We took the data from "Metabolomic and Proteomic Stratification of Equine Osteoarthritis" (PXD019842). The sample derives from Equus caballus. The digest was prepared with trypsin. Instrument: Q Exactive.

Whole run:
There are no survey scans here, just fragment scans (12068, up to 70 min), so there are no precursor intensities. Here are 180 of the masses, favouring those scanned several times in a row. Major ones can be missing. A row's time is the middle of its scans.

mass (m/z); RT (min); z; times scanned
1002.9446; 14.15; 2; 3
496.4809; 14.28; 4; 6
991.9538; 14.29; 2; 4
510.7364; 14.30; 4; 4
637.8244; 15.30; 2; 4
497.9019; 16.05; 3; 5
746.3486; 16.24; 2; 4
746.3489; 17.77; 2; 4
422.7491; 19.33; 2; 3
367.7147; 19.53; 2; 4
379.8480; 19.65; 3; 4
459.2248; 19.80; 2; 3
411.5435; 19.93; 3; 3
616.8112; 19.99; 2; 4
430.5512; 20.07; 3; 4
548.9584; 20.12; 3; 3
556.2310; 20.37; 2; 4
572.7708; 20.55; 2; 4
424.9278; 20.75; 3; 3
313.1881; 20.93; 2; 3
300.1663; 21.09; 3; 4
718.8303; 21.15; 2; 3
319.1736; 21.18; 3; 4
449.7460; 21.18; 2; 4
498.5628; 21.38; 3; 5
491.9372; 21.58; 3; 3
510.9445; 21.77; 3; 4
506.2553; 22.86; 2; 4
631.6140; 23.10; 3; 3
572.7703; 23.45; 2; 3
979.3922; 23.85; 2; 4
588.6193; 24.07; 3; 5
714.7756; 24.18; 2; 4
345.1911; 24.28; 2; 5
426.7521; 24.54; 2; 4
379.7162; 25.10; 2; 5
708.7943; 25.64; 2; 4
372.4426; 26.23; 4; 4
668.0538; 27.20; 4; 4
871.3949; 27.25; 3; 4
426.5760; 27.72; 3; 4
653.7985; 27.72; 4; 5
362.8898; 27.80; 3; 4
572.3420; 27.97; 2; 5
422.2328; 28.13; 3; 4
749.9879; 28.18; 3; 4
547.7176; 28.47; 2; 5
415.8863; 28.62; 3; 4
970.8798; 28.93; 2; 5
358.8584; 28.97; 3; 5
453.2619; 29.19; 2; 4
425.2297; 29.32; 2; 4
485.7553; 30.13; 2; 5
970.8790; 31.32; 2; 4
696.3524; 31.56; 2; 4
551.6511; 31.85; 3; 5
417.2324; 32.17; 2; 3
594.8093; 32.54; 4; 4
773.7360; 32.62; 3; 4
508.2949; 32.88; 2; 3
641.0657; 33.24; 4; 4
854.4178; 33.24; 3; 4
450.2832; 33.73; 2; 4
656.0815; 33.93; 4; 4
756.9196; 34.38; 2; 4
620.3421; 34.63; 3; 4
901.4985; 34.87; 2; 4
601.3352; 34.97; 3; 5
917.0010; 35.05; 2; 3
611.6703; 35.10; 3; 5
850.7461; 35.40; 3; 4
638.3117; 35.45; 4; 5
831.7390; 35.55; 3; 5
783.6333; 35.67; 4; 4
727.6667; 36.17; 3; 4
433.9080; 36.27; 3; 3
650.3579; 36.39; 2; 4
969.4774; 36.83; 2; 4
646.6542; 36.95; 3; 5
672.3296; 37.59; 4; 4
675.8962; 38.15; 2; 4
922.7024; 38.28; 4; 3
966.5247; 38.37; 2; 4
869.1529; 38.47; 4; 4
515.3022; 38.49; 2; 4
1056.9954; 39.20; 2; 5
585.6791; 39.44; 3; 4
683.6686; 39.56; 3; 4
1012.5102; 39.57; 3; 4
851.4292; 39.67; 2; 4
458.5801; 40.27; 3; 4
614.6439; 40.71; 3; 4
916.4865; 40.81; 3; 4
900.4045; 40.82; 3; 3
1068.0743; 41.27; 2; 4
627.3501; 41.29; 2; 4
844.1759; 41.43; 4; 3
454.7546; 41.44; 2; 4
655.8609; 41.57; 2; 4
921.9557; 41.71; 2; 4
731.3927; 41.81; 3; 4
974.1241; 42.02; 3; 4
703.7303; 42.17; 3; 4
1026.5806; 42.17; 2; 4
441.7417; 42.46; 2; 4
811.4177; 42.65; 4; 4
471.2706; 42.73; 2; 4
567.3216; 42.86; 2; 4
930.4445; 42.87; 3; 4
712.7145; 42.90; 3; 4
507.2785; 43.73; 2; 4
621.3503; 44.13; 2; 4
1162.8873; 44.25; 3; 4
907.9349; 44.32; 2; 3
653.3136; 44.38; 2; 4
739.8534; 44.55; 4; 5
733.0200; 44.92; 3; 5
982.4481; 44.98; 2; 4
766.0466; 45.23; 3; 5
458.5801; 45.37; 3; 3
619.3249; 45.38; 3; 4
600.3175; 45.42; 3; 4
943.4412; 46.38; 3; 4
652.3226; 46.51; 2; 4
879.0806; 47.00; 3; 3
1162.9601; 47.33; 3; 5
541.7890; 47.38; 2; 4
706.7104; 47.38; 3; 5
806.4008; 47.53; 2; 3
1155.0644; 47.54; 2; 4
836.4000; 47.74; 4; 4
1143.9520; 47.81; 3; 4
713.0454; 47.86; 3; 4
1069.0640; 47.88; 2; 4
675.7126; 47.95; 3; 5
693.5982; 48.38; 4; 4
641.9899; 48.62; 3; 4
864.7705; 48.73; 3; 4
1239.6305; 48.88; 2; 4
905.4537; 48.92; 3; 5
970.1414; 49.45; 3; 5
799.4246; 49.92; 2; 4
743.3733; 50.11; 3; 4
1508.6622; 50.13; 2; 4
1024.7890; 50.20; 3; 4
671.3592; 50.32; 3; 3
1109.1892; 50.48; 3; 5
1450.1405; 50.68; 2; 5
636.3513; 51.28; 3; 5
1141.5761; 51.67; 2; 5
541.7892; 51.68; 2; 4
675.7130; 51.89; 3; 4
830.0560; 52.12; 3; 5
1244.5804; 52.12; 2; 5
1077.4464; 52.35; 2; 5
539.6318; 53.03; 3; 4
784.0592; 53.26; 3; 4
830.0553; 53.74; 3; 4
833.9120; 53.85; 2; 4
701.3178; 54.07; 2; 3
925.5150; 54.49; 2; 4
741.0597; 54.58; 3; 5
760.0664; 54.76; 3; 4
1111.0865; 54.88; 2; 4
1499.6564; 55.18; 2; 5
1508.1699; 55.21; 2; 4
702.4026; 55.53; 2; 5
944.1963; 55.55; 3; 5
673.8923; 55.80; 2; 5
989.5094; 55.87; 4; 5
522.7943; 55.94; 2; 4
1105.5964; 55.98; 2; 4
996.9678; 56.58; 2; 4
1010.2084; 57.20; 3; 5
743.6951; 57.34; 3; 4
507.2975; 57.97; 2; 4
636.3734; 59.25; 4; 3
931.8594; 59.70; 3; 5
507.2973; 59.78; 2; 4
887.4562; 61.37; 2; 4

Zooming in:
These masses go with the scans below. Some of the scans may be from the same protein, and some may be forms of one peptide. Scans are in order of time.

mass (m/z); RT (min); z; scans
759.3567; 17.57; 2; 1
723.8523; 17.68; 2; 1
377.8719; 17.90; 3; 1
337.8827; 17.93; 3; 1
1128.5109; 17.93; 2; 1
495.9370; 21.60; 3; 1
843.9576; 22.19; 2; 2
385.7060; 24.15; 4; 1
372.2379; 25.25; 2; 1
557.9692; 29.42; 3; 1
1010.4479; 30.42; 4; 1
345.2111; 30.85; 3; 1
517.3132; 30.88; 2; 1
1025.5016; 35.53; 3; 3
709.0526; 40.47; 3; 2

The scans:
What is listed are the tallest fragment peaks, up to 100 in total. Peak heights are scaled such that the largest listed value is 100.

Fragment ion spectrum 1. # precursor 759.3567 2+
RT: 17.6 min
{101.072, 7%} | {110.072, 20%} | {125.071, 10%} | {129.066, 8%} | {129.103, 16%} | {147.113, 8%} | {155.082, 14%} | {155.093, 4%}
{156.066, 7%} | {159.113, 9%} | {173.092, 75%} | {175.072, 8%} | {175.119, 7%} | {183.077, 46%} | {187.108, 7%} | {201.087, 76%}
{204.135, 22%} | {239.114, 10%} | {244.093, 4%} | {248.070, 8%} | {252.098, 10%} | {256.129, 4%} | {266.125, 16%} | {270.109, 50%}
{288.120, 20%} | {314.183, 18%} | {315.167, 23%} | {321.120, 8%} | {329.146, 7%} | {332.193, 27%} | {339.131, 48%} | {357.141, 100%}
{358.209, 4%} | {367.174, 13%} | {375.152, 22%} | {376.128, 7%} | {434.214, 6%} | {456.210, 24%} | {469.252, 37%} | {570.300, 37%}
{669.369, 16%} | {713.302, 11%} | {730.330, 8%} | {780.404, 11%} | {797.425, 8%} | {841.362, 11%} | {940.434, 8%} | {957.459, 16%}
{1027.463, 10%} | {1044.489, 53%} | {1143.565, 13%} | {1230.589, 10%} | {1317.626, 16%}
Peptide call: [Delta:H(2)C(2)]-SSSSVSC[Carbamidomethyl]QVTHQGK (high)
Protein: Immmunoglobulin lambda light chain variable region (IGL, A0A0A1E6F3)
Peaks accounted for:
147.11 → y1
204.14 → y2
332.19 → y3
469.25 → y4
570.30 → y5
669.37 → y6
797.43 → y7
957.46 → y8
1044.49 → y9
1143.57 → y10
1230.59 → y11
1317.63 → y12
201.09 → b2
288.12 → b3
375.15 → b4
129.10 → y1-18
187.11 → y2-17
314.18 → y3-18
315.17 → y3-17
780.40 → y7-17
940.43 → y8-17
1027.46 → y9-17
183.08 → b2-18
270.11 → b3-18
357.14 → b4-18
456.21 → b5-18
173.09 → a2
175.07 → int. SS
239.11 → int. TH
248.07 → int. SC[Carbamidomethyl]
266.13 → int. HQ
367.17 → int. THQ
376.13 → int. SC[Carbamidomethyl]Q
101.07 → immonium Q
110.07 → immonium H

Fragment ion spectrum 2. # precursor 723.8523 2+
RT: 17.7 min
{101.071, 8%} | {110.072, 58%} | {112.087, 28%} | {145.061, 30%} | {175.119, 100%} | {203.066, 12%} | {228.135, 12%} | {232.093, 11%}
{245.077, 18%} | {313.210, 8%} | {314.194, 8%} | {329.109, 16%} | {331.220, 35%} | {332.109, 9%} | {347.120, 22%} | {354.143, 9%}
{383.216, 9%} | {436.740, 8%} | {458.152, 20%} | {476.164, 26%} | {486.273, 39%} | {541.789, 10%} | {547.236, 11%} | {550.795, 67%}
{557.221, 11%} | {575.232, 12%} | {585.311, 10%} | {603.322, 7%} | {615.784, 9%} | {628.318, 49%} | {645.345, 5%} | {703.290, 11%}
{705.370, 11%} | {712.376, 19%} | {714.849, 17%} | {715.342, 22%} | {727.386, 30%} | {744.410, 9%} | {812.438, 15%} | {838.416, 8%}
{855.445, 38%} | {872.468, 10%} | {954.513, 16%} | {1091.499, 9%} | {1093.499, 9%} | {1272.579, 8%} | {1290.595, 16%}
Peptide call: SGSDEVQVGQERR (very high)
Protein: Complement C3 (C3, A0A9L0RG95)
Peaks accounted for:
175.12 → y1
331.22 → y2
645.35 → y5
744.41 → y6
872.47 → y7
436.74 → y7(2+)
486.27 → y8(2+)
550.80 → y9(2+)
145.06 → b2
232.09 → b3
347.12 → b4
476.16 → b5
575.23 → b6
703.29 → b7
1272.58 → b12
313.21 → y2-18
314.19 → y2-17
628.32 → y5-17
727.39 → y6-17
855.45 → y7-17
954.51 → y8-17
541.79 → y9-18(2+)
329.11 → b4-18
458.15 → b5-18
557.22 → b6-18
547.24 → a6
714.85 → precursor-18(2+)
715.34 → precursor-17(2+)
203.07 → int. SD
228.14 → int. VQ
245.08 → int. DE
332.11 → int. SDE
101.07 → immonium Q
112.09 → immonium R-17

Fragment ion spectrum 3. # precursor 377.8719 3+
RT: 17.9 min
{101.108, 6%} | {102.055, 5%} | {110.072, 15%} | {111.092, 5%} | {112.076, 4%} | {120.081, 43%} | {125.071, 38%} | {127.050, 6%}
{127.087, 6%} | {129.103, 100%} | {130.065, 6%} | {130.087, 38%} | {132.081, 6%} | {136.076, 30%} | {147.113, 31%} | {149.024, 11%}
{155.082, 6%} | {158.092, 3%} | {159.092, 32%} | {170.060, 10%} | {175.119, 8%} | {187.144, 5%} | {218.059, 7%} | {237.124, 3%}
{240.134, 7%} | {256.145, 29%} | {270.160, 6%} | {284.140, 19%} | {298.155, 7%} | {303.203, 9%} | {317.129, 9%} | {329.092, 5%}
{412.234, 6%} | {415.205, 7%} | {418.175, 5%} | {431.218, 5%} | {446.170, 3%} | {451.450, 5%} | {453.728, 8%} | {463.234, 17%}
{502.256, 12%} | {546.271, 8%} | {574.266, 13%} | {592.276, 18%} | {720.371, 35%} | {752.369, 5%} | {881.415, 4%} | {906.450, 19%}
Peptide call: KPWKEC[Carbamidomethyl]GVK (very high)
Protein: Fetuin B (FETUB, F6RRV1)
Peaks accounted for:
147.11 → y1
303.20 → y3
463.23 → y4
592.28 → y5
720.37 → y6
906.45 → y7
453.73 → y7(2+)
502.26 → y8(2+)
412.23 → b3
415.21 → b6(2+)
129.10 → y1-18
130.09 → y1-17
574.27 → y5-18
101.11 → a1
317.13 → int. C[Carbamidomethyl]GV
418.18 → int. KEC[Carbamidomethyl]
446.17 → int. EC[Carbamidomethyl]GV
102.06 → immonium E
159.09 → immonium W

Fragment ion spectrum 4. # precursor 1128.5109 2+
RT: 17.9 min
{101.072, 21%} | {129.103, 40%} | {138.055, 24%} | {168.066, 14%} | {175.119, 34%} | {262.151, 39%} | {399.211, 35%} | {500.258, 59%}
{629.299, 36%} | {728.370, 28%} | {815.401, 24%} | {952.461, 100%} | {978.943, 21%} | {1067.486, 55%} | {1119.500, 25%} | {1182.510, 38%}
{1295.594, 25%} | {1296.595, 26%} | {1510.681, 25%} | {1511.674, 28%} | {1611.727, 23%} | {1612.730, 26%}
Peptide call: GKDSQETSQLDDHSVETHSR (very high)
Protein: Secreted phosphoprotein 1 (SPP1, F7AYC1)
Peaks accounted for:
175.12 → y1
262.15 → y2
399.21 → y3
500.26 → y4
629.30 → y5
728.37 → y6
815.40 → y7
952.46 → y8
1067.49 → y9
1182.51 → y10
1295.59 → y11
1510.68 → y13
1611.73 → y14
1119.50 → precursor-18(2+)
101.07 → immonium Q
1296.60 → y11 M+1
1511.67 → y13 M+1
1612.73 → y14 M+1

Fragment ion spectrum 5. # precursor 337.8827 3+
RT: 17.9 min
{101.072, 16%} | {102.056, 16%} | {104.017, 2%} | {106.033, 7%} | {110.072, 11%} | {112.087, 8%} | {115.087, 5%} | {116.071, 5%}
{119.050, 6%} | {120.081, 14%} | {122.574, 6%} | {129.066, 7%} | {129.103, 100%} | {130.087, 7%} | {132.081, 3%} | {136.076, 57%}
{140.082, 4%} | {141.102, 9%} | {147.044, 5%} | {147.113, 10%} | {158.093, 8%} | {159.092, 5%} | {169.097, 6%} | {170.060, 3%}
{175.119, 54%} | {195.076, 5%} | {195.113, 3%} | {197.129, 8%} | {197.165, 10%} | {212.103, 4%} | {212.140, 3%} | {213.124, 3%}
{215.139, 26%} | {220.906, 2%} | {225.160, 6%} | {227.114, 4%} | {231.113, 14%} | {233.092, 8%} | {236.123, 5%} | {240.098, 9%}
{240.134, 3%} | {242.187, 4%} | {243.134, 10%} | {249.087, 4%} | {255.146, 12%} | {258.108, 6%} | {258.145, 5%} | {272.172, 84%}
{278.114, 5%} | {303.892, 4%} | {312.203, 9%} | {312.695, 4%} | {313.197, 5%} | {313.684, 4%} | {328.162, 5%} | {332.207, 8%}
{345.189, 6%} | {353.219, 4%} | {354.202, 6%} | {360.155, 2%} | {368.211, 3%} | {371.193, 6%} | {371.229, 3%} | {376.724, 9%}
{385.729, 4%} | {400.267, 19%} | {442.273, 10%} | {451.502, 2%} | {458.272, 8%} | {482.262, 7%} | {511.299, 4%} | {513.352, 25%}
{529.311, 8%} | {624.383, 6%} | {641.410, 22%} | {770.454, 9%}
Peptide call: KLEQLKPR (very high)
Protein: Talin 1 (TLN1, A0A9L0T6A2)
Peaks accounted for:
175.12 → y1
272.17 → y2
400.27 → y3
513.35 → y4
641.41 → y5
770.45 → y6
385.73 → y6(2+)
442.27 → y7(2+)
242.19 → b2
371.23 → b3
158.09 → y1-17
255.15 → y2-17
624.38 → y5-17
312.70 → y5-17(2+)
376.72 → y6-18(2+)
225.16 → b2-17
353.22 → b3-18
354.20 → b3-17
482.26 → b4-17
332.21 → precursor-17(3+)
371.19 → int. LEQ
101.07 → immonium Q
102.06 → immonium E
112.09 → immonium R-17

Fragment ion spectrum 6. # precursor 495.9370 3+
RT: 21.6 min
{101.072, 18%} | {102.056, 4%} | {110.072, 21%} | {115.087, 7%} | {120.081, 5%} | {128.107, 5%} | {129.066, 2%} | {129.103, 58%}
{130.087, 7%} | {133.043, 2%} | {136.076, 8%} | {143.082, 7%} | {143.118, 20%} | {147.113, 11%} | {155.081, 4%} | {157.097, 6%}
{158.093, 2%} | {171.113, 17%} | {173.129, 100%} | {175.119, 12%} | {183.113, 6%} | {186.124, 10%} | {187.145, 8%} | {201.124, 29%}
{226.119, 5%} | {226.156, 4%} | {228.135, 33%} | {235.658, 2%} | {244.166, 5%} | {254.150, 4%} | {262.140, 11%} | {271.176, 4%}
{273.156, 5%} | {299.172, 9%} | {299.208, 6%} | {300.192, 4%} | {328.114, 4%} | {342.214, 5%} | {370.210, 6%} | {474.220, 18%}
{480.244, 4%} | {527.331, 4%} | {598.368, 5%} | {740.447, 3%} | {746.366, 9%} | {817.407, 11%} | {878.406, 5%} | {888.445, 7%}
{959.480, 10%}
Peptide call: TVVAGVAAASGKPDDK (very high)
Protein: Calpastatin (CAST, A0A3Q2LD09)
Peaks accounted for:
147.11 → y1
262.14 → y2
474.22 → y4
746.37 → y7
817.41 → y8
888.45 → y9
959.48 → y10
480.24 → y10(2+)
201.12 → b2
300.19 → b3
129.10 → y1-18
130.09 → y1-17
183.11 → b2-18
173.13 → a2
101.07 → int. AG-28
115.09 → int. AA-28
129.07 → int. AG
143.08 → int. AA
143.12 → int. VA-28
157.10 → int. GV
171.11 → int. VA
186.12 → int. GK
226.16 → int. KP
228.14 → int. VAG
273.16 → int. SGK
299.17 → int. AGVA
328.11 → int. PDD
370.21 → int. SGKP

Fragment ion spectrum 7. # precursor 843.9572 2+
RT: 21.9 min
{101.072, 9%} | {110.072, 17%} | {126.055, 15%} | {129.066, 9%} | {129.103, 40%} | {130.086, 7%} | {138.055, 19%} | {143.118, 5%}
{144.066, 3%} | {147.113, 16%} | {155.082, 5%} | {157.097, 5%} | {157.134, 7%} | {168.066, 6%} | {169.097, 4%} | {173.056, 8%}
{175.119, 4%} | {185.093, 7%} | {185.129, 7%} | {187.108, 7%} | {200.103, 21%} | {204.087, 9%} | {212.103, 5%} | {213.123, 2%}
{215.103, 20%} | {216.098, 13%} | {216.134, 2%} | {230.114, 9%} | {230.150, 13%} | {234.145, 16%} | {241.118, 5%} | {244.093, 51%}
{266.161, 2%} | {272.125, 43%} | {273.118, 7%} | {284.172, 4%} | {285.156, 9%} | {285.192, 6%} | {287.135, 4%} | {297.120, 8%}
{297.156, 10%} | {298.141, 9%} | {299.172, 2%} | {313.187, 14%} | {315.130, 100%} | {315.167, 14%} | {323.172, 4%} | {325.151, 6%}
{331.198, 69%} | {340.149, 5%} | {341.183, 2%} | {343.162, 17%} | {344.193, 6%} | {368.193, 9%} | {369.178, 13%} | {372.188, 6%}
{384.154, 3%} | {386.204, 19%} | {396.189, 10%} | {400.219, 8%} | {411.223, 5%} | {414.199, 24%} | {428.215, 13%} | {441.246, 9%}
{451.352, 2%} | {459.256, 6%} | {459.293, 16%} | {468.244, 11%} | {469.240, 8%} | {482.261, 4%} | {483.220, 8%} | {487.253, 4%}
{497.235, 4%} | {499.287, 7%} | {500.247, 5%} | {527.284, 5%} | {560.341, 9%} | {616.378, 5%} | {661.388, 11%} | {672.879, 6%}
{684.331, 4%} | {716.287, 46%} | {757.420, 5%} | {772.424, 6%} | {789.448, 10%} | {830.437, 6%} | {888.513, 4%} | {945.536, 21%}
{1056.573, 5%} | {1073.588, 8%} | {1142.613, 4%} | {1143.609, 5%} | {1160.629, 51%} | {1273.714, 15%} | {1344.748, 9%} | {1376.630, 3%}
Peptide call: VN[Deamidated]GAAISQGVQTTKPSK (very high)
Protein: Immmunoglobulin lambda light chain variable region (IGL, A0A0A1E6F3)
Peaks accounted for:
147.11 → y1
234.15 → y2
331.20 → y3
459.29 → y4
560.34 → y5
661.39 → y6
789.45 → y7
888.51 → y8
945.54 → y9
1073.59 → y10
1160.63 → y11
1273.71 → y12
1344.75 → y13
672.88 → y13(2+)
215.10 → b2
272.13 → b3
343.16 → b4
414.20 → b5
527.28 → b6
129.10 → y1-18
130.09 → y1-17
216.13 → y2-18
313.19 → y3-18
772.42 → y7-17
1056.57 → y10-17
1142.61 → y11-18
1143.61 → y11-17
325.15 → b4-18
396.19 → b5-18
187.11 → a2
315.17 → a4
386.20 → a5
499.29 → a6
200.10 → int. GAA
244.09 → int. N[Deamidated]GA
273.12 → int. SQG
285.16 → int. QGV
315.13 → int. N[Deamidated]GAA
372.19 → int. SQGV
400.22 → int. AISQ
459.26 → int. QTTK
101.07 → immonium Q

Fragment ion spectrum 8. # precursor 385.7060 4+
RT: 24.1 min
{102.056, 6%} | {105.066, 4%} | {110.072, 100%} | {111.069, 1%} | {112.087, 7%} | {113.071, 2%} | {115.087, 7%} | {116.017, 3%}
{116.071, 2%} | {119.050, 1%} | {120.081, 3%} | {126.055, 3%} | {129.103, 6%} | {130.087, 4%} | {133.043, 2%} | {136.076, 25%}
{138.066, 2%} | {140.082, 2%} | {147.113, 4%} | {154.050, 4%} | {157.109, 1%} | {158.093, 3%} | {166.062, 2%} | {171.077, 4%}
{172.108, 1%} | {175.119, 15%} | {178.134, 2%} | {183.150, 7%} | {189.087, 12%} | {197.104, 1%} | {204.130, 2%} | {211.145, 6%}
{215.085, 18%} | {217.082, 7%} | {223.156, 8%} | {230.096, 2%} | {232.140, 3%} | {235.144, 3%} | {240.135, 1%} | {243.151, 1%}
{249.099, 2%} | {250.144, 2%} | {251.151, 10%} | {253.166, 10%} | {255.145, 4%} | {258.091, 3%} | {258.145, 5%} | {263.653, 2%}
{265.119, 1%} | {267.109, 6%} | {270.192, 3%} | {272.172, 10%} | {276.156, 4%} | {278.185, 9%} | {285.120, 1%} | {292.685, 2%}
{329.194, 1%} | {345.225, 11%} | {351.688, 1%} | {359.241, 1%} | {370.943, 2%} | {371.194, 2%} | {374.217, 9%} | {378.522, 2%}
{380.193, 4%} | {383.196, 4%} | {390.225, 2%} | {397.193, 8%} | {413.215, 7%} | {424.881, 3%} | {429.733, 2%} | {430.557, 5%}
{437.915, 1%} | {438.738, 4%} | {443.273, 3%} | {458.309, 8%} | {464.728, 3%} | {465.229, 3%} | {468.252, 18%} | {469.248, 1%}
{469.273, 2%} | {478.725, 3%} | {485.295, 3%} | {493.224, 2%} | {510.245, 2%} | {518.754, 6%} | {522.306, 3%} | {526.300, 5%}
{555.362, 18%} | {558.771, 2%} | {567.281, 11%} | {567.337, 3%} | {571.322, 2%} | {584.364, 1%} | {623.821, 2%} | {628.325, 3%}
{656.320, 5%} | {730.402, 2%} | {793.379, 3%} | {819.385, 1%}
Peptide call: HLRPC[Carbamidomethyl]EYVGRPR (very high)
Protein: Thiol proteinase inhibitor (KNG1, F7C0D9)
Peaks accounted for:
175.12 → y1
272.17 → y2
485.30 → y4
243.15 → y4(2+)
584.36 → y5
292.69 → y5(2+)
374.22 → y6(2+)
438.74 → y7(2+)
518.75 → y8(2+)
567.28 → y9(2+)
378.52 → y9(3+)
430.56 → y10(3+)
468.25 → y11(3+)
251.15 → b2
204.13 → b3(2+)
793.38 → b6
397.19 → b6(2+)
478.73 → b7(2+)
157.11 → y1-18
158.09 → y1-17
255.15 → y2-17
567.34 → y5-17
730.40 → y6-17
429.73 → y7-18(2+)
510.25 → y8-17(2+)
558.77 → y9-17(2+)
390.23 → b3-17
223.16 → a2
230.10 → int. PC[Carbamidomethyl]-28
258.09 → int. PC[Carbamidomethyl]
270.19 → int. LR
102.06 → immonium E
110.07 → immonium H
112.09 → immonium R-17
133.04 → immonium C(cam)
136.08 → immonium Y

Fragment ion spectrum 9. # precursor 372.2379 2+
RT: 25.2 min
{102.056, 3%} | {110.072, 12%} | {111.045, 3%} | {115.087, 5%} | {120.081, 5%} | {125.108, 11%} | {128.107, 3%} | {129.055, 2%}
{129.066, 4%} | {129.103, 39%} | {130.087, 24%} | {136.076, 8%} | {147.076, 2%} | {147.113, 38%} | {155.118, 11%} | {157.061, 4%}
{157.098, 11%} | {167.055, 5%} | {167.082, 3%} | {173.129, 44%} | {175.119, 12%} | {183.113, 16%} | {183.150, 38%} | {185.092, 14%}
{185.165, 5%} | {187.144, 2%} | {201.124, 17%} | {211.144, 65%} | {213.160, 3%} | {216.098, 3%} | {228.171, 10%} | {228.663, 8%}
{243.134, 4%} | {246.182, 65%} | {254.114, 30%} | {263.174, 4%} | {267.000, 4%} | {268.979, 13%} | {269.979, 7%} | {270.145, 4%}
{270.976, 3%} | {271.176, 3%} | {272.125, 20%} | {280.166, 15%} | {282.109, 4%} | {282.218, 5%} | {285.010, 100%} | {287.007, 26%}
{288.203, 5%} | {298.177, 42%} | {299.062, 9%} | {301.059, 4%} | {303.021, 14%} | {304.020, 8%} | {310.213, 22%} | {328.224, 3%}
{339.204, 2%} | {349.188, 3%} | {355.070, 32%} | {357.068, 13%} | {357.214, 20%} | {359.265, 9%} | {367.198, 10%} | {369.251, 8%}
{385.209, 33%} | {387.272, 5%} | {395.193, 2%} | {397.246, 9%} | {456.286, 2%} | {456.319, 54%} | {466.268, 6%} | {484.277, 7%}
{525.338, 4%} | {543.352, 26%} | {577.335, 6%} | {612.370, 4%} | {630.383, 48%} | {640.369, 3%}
Peptide call: LSSPLVK (very high)
Protein: Ig-like domain-containing protein (A0A3Q2LJM7)
Peaks accounted for:
147.11 → y1
246.18 → y2
359.27 → y3
456.32 → y4
228.66 → y4(2+)
543.35 → y5
630.38 → y6
201.12 → b2
385.21 → b4
129.10 → y1-18
130.09 → y1-17
228.17 → y2-18
525.34 → y5-18
263.17 → y5-18(2+)
612.37 → y6-18
183.11 → b2-18
270.15 → b3-18
367.20 → b4-18
173.13 → a2
357.21 → a4
254.11 → int. SSP-18
272.13 → int. SSP
280.17 → int. SPL-18
298.18 → int. SPL
310.21 → int. PLV
397.25 → int. SPLV

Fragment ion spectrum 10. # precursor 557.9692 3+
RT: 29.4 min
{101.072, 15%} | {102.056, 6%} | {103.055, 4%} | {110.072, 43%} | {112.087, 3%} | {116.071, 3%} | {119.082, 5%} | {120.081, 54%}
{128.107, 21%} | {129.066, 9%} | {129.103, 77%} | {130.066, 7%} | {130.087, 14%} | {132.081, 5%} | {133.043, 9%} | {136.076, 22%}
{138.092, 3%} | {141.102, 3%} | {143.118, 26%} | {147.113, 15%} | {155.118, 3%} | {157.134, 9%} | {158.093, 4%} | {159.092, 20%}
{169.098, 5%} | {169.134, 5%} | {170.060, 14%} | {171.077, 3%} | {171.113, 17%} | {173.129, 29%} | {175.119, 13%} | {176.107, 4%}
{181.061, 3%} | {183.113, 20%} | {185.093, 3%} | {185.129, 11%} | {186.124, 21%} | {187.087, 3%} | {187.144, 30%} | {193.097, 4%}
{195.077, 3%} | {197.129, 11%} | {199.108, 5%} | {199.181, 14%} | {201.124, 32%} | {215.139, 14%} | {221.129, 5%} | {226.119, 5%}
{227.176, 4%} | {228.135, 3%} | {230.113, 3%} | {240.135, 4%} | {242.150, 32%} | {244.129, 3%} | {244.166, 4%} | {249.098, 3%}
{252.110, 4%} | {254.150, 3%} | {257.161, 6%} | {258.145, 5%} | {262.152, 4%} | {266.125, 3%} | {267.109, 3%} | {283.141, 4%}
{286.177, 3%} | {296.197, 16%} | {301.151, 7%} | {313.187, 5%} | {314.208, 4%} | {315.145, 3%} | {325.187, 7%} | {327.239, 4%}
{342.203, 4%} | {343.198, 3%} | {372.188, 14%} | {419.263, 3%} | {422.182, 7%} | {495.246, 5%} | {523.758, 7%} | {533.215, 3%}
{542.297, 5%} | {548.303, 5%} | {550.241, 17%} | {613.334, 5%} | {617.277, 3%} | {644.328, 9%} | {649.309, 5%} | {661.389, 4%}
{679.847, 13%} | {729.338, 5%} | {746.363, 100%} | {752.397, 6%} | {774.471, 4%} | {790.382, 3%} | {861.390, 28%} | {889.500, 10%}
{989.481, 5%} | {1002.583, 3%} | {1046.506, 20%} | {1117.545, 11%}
Peptide call: VTIAGLAGKDPVQC[Carbamidomethyl]SR (very high)
Protein: protein deglycase (PARK7, F6WPB4)
Peaks accounted for:
175.12 → y1
262.15 → y2
422.18 → y3
550.24 → y4
649.31 → y5
746.36 → y6
861.39 → y7
989.48 → y8
495.25 → y8(2+)
1046.51 → y9
523.76 → y9(2+)
1117.55 → y10
644.33 → y12(2+)
679.85 → y13(2+)
201.12 → b2
314.21 → b3
158.09 → y1-17
533.22 → y4-17
267.11 → y4-17(2+)
729.34 → y6-17
183.11 → b2-18
296.20 → b3-18
173.13 → a2
242.15 → int. IAG
257.16 → int. AGK
286.18 → int. TIA
301.15 → int. GKD
313.19 → int. AGLA
325.19 → int. PVQ
343.20 → int. TIAG
372.19 → int. AGKD
101.07 → immonium Q
112.09 → immonium R-17
133.04 → immonium C(cam)

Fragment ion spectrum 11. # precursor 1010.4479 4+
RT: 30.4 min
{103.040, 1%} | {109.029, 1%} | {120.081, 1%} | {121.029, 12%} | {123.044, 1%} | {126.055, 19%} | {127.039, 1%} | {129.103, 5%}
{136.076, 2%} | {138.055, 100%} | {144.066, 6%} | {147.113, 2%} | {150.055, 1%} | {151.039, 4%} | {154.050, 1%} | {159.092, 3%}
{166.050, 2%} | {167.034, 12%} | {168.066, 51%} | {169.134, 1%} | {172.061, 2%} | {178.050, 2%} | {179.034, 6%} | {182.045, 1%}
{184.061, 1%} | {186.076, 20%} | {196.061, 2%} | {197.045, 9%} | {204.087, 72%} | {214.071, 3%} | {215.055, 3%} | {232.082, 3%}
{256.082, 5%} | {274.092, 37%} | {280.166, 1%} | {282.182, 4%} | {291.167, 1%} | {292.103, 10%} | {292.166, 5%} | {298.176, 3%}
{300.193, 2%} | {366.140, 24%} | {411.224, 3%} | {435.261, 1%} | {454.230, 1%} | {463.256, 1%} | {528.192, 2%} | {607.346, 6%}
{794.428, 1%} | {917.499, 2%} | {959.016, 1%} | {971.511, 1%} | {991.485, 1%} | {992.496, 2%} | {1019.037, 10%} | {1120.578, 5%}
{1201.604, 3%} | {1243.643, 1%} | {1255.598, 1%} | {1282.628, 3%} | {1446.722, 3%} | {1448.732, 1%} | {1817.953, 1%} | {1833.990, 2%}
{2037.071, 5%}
Peptide call: LSVYKPLAGN[Glycan:HexNAc4Hex5NeuAc2]HSLYGSK (high)
Protein: Beta-2-glycoprotein 1 (APOH, F6Z041)
Peaks accounted for:
147.11 → y1
291.17 → y3
454.23 → y4
1243.64 → y12
300.19 → b3
463.26 → b4
129.10 → y1-18
282.18 → b3-18
435.26 → a4
138.06 → HexNAc fragment oxonium
144.07 → HexNAc fragment oxonium
168.07 → HexNAc-2H2O oxonium
186.08 → HexNAc-H2O oxonium
204.09 → HexNAc oxonium
274.09 → NeuAc-H2O oxonium
292.10 → NeuAc oxonium
366.14 → HexHexNAc oxonium
528.19 → Hex2HexNAc oxonium
917.50 → Y0(2+)
1019.04 → Y1(2+)
1120.58 → Y2(2+)
1201.60 → Y3(2+)
1282.63 → Y4(2+)
1833.99 → Y0
2037.07 → Y1
292.17 → int. YK
136.08 → immonium Y

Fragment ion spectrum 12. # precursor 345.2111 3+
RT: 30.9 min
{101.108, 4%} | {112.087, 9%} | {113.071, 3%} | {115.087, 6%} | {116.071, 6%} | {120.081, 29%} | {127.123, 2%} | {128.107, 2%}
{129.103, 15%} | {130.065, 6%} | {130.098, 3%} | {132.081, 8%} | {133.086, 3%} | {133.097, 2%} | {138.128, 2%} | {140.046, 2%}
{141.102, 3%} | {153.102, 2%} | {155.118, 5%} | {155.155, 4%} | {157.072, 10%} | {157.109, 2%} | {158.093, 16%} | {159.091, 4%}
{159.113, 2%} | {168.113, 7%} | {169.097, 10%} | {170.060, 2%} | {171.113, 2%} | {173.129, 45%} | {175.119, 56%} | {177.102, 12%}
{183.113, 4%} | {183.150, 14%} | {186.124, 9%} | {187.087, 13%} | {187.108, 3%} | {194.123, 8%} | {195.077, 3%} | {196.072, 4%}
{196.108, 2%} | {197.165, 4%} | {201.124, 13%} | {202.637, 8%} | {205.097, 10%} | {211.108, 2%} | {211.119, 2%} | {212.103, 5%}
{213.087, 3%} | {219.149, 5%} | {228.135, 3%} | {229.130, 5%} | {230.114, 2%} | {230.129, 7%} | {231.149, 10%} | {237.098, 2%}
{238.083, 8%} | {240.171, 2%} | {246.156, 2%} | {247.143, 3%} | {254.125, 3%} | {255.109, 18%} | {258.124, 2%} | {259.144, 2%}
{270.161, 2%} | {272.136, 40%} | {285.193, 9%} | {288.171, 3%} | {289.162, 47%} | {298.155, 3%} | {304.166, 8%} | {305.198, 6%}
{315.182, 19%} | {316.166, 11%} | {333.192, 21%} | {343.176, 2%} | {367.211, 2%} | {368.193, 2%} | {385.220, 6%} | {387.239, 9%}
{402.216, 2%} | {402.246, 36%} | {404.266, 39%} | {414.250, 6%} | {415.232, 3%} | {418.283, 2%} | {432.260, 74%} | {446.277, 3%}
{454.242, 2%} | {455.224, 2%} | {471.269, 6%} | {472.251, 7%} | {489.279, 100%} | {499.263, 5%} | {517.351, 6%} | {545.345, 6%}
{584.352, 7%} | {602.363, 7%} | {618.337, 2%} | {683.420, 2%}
Peptide call: KGFVLSLNR (very high)
Protein: Fetuin B (FETUB, F6RRV1)
Peaks accounted for:
175.12 → y1
289.16 → y2
402.25 → y3
489.28 → y4
602.36 → y5
186.12 → b2
333.19 → b3
432.26 → b4
545.35 → b5
157.11 → y1-18
158.09 → y1-17
272.14 → y2-17
385.22 → y3-17
471.27 → y4-18
472.25 → y4-17
584.35 → y5-18
683.42 → y6-18
168.11 → b2-18
169.10 → b2-17
315.18 → b3-18
316.17 → b3-17
414.25 → b4-18
415.23 → b4-17
101.11 → a1
305.20 → a3
404.27 → a4
517.35 → a5
173.13 → int. LS-28
177.10 → int. GF-28
183.11 → int. LS-18
201.12 → int. LS
205.10 → int. GF
219.15 → int. FV-28
228.14 → int. LN
247.14 → int. FV
304.17 → int. GFV
112.09 → immonium R-17
120.08 → immonium F

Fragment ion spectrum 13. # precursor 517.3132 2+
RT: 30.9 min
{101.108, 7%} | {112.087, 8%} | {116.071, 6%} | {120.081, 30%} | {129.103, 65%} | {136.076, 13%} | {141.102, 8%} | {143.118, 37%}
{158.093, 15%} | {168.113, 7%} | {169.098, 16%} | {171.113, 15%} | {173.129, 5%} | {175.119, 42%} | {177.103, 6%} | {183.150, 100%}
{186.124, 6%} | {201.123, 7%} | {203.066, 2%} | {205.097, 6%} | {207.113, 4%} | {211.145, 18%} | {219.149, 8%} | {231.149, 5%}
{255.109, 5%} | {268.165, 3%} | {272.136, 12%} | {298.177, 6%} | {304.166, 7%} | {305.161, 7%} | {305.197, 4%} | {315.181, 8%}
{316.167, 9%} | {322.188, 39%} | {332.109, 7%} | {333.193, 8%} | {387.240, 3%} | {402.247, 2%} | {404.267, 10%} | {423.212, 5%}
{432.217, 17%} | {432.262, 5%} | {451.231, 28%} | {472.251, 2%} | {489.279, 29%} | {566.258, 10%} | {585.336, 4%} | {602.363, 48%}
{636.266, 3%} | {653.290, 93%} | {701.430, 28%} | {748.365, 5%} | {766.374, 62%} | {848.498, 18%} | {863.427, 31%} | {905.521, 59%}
Same neutral mass as scan 12, at another charge and at about the same time. Shared peaks include that scan's b2, b3, b4, y1, y3, y4 and y5.
Peptide call: KGFVLSLNR (very high)
Protein: Fetuin B (FETUB, F6RRV1)
Peaks accounted for:
175.12 → y1
402.25 → y3
489.28 → y4
602.36 → y5
701.43 → y6
848.50 → y7
905.52 → y8
186.12 → b2
333.19 → b3
432.26 → b4
158.09 → y1-17
272.14 → y2-17
472.25 → y4-17
585.34 → y5-17
168.11 → b2-18
169.10 → b2-17
315.18 → b3-18
316.17 → b3-17
101.11 → a1
305.20 → a3
404.27 → a4
304.17 → int. GFV
112.09 → immonium R-17
120.08 → immonium F

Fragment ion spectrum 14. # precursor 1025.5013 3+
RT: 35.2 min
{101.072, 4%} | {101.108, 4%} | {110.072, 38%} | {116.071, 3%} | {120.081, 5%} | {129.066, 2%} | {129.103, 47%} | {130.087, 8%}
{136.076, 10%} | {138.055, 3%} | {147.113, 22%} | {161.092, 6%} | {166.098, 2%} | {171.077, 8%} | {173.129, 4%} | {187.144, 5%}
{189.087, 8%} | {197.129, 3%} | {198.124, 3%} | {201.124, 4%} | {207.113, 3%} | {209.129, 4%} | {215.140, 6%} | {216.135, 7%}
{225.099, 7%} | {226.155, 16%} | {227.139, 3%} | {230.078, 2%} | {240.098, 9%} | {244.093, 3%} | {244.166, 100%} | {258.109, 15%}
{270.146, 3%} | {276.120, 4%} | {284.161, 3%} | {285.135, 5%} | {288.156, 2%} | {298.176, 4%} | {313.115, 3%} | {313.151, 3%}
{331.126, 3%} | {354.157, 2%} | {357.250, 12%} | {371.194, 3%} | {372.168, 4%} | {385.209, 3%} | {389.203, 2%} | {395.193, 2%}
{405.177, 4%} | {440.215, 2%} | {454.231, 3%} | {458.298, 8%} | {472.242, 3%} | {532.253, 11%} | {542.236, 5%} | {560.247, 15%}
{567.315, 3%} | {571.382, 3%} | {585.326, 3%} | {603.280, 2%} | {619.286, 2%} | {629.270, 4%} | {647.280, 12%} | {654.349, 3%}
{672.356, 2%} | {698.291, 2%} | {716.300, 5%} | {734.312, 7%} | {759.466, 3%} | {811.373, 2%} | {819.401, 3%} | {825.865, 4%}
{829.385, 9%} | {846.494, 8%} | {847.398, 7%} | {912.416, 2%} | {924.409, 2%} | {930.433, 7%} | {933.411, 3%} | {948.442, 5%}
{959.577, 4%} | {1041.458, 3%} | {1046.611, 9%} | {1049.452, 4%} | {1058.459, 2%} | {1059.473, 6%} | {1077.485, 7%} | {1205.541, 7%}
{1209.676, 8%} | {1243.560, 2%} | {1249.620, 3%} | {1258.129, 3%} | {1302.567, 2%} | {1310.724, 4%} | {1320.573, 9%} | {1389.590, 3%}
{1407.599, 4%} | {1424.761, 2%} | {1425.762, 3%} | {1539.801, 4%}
Peptide call: TSSFHSSLTEQDSKDNTYSLSSTLTLPK (very high)
Protein: Ig-like domain-containing protein (A0A3Q2LJM7)
Peaks accounted for:
147.11 → y1
244.17 → y2
357.25 → y3
458.30 → y4
571.38 → y5
759.47 → y7
846.49 → y8
959.58 → y9
1046.61 → y10
1209.68 → y11
1310.72 → y12
1424.76 → y13
1539.80 → y14
1258.13 → y23(2+)
189.09 → b2
276.12 → b3
560.25 → b5
647.28 → b6
734.31 → b7
847.40 → b8
948.44 → b9
1077.49 → b10
1205.54 → b11
603.28 → b11(2+)
1320.57 → b12
1407.60 → b13
825.87 → b15(2+)
933.41 → b17(2+)
1058.46 → b19(2+)
129.10 → y1-18
130.09 → y1-17
226.16 → y2-18
227.14 → y2-17
1249.62 → y23-17(2+)
171.08 → b2-18
258.11 → b3-18
405.18 → b4-18
542.24 → b5-18
629.27 → b6-18
716.30 → b7-18
829.39 → b8-18
930.43 → b9-18
1059.47 → b10-18
1302.57 → b12-18
1389.59 → b13-18
924.41 → b17-18(2+)
1049.45 → b19-18(2+)
1243.56 → b23-18(2+)
161.09 → a2
532.25 → a5
619.29 → a6
819.40 → a8
173.13 → int. SL-28
187.14 → int. LT-28
197.13 → int. LT-18
198.12 → int. SK-18
201.12 → int. SL
215.14 → int. LT
216.14 → int. SK
225.10 → int. HS
230.08 → int. DN
244.09 → int. QD
270.15 → int. SSL-18
285.14 → int. FH
288.16 → int. SSL
313.12 → int. QDS-18
331.13 → int. QDS
354.16 → int. SFH-18
372.17 → int. SFH
389.20 → int. SSLT
472.24 → int. LTEQ
101.07 → immonium Q
101.11 → immonium K
110.07 → immonium H
120.08 → immonium F
136.08 → immonium Y
1425.76 → y13 M+1

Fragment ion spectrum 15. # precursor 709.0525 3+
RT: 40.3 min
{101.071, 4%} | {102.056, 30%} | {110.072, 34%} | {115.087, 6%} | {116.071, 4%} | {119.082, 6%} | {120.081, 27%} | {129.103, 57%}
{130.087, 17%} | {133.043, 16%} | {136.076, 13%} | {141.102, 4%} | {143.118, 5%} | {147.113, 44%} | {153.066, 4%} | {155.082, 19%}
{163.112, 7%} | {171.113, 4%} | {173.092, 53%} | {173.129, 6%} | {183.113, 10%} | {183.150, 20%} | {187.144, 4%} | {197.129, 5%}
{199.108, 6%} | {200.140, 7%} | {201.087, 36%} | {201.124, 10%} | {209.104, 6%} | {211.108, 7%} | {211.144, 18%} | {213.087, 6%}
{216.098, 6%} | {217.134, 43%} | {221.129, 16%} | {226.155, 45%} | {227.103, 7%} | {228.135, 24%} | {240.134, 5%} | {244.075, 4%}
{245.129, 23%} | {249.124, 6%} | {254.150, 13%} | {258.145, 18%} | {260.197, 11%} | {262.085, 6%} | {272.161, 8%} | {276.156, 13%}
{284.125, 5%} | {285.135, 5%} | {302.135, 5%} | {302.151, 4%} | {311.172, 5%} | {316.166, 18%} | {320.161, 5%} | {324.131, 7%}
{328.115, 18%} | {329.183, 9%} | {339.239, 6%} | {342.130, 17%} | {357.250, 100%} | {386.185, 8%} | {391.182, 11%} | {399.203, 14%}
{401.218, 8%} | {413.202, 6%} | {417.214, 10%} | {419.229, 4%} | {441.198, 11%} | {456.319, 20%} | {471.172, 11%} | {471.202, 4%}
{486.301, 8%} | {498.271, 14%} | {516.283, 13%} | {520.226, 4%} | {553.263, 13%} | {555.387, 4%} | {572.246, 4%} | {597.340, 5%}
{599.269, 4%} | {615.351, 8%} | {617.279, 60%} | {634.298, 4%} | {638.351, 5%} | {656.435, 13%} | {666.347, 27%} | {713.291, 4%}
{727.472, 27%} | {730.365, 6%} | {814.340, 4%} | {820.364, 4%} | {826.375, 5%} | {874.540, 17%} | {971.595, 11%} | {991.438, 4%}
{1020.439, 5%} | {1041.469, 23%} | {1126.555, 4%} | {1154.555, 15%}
Peptide call: INTC[Carbamidomethyl]PKPDDLPFATVVPLK (very high)
Protein: Beta-2-glycoprotein 1 (APOH, F6Z041)
Peaks accounted for:
147.11 → y1
260.20 → y2
357.25 → y3
456.32 → y4
555.39 → y5
656.44 → y6
727.47 → y7
874.54 → y8
971.60 → y9
486.30 → y9(2+)
228.14 → b2
329.18 → b3
1041.47 → b9
1154.56 → b10
129.10 → y1-18
130.09 → y1-17
339.24 → y3-18
211.11 → b2-17
311.17 → b3-18
471.20 → b4-18
200.14 → a2
1126.56 → a10
254.15 → int. ATV-18
272.16 → int. ATV
302.15 → int. FAT-18
316.17 → int. PFA
320.16 → int. FAT
328.12 → int. PDD
386.19 → int. C[Carbamidomethyl]PK
417.21 → int. PFAT
419.23 → int. FATV
441.20 → int. PDDL
516.28 → int. PFATV
553.26 → int. PKPDD
615.35 → int. PFATVV
666.35 → int. PKPDDL
120.08 → immonium F
133.04 → immonium C(cam)

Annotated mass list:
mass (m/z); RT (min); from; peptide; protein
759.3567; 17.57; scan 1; [Delta:H(2)C(2)]-SSSSVSC[Carbamidomethyl]QVTHQGK; IGL
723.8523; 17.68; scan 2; SGSDEVQVGQERR; Complement C3 (A0A9L0RG95)
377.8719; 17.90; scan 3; KPWKEC[Carbamidomethyl]GVK; FETUB
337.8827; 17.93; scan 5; KLEQLKPR; TLN1
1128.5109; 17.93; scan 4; GKDSQETSQLDDHSVETHSR; SPP1
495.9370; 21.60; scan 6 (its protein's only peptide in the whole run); TVVAGVAAASGKPDDK; CAST (rests on one peptide)
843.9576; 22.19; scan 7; VN[Deamidated]GAAISQGVQTTKPSK; IGL
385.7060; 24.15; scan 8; HLRPC[Carbamidomethyl]EYVGRPR; KNG1
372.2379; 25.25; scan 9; LSSPLVK; Ig-like domain-containing protein (A0A3Q2LJM7)
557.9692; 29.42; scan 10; VTIAGLAGKDPVQC[Carbamidomethyl]SR; PARK7
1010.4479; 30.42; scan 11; LSVYKPLAGN[Glycan:HexNAc4Hex5NeuAc2]HSLYGSK; APOH
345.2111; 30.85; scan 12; KGFVLSLNR; FETUB
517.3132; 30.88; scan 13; KGFVLSLNR; FETUB
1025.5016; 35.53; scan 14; TSSFHSSLTEQDSKDNTYSLSSTLTLPK; Ig-like domain-containing protein (A0A3Q2LJM7)
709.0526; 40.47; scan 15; INTC[Carbamidomethyl]PKPDDLPFATVVPLK; APOH

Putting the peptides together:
- Scans 1 and 7: 2 peptides of Immmunoglobulin lambda light chain variable region (IGL, A0A0A1E6F3). These scans cover residues 174-190 and 211-224 of its 225 residues.
- Scans 3, 12 and 13: 2 peptides of Fetuin B (FETUB, F6RRV1). These scans cover residues 63-71 and 104-112 of its 371 residues.
- Scans 9 and 14: 2 peptides of Ig-like domain-containing protein (A0A3Q2LJM7). These scans cover residues 86-113 and 131-137 of its 144 residues.
- Scans 11 and 15: 2 peptides of Beta-2-glycoprotein 1 (APOH, F6Z041). These scans cover residues 20-38 and 153-169 of its 345 residues.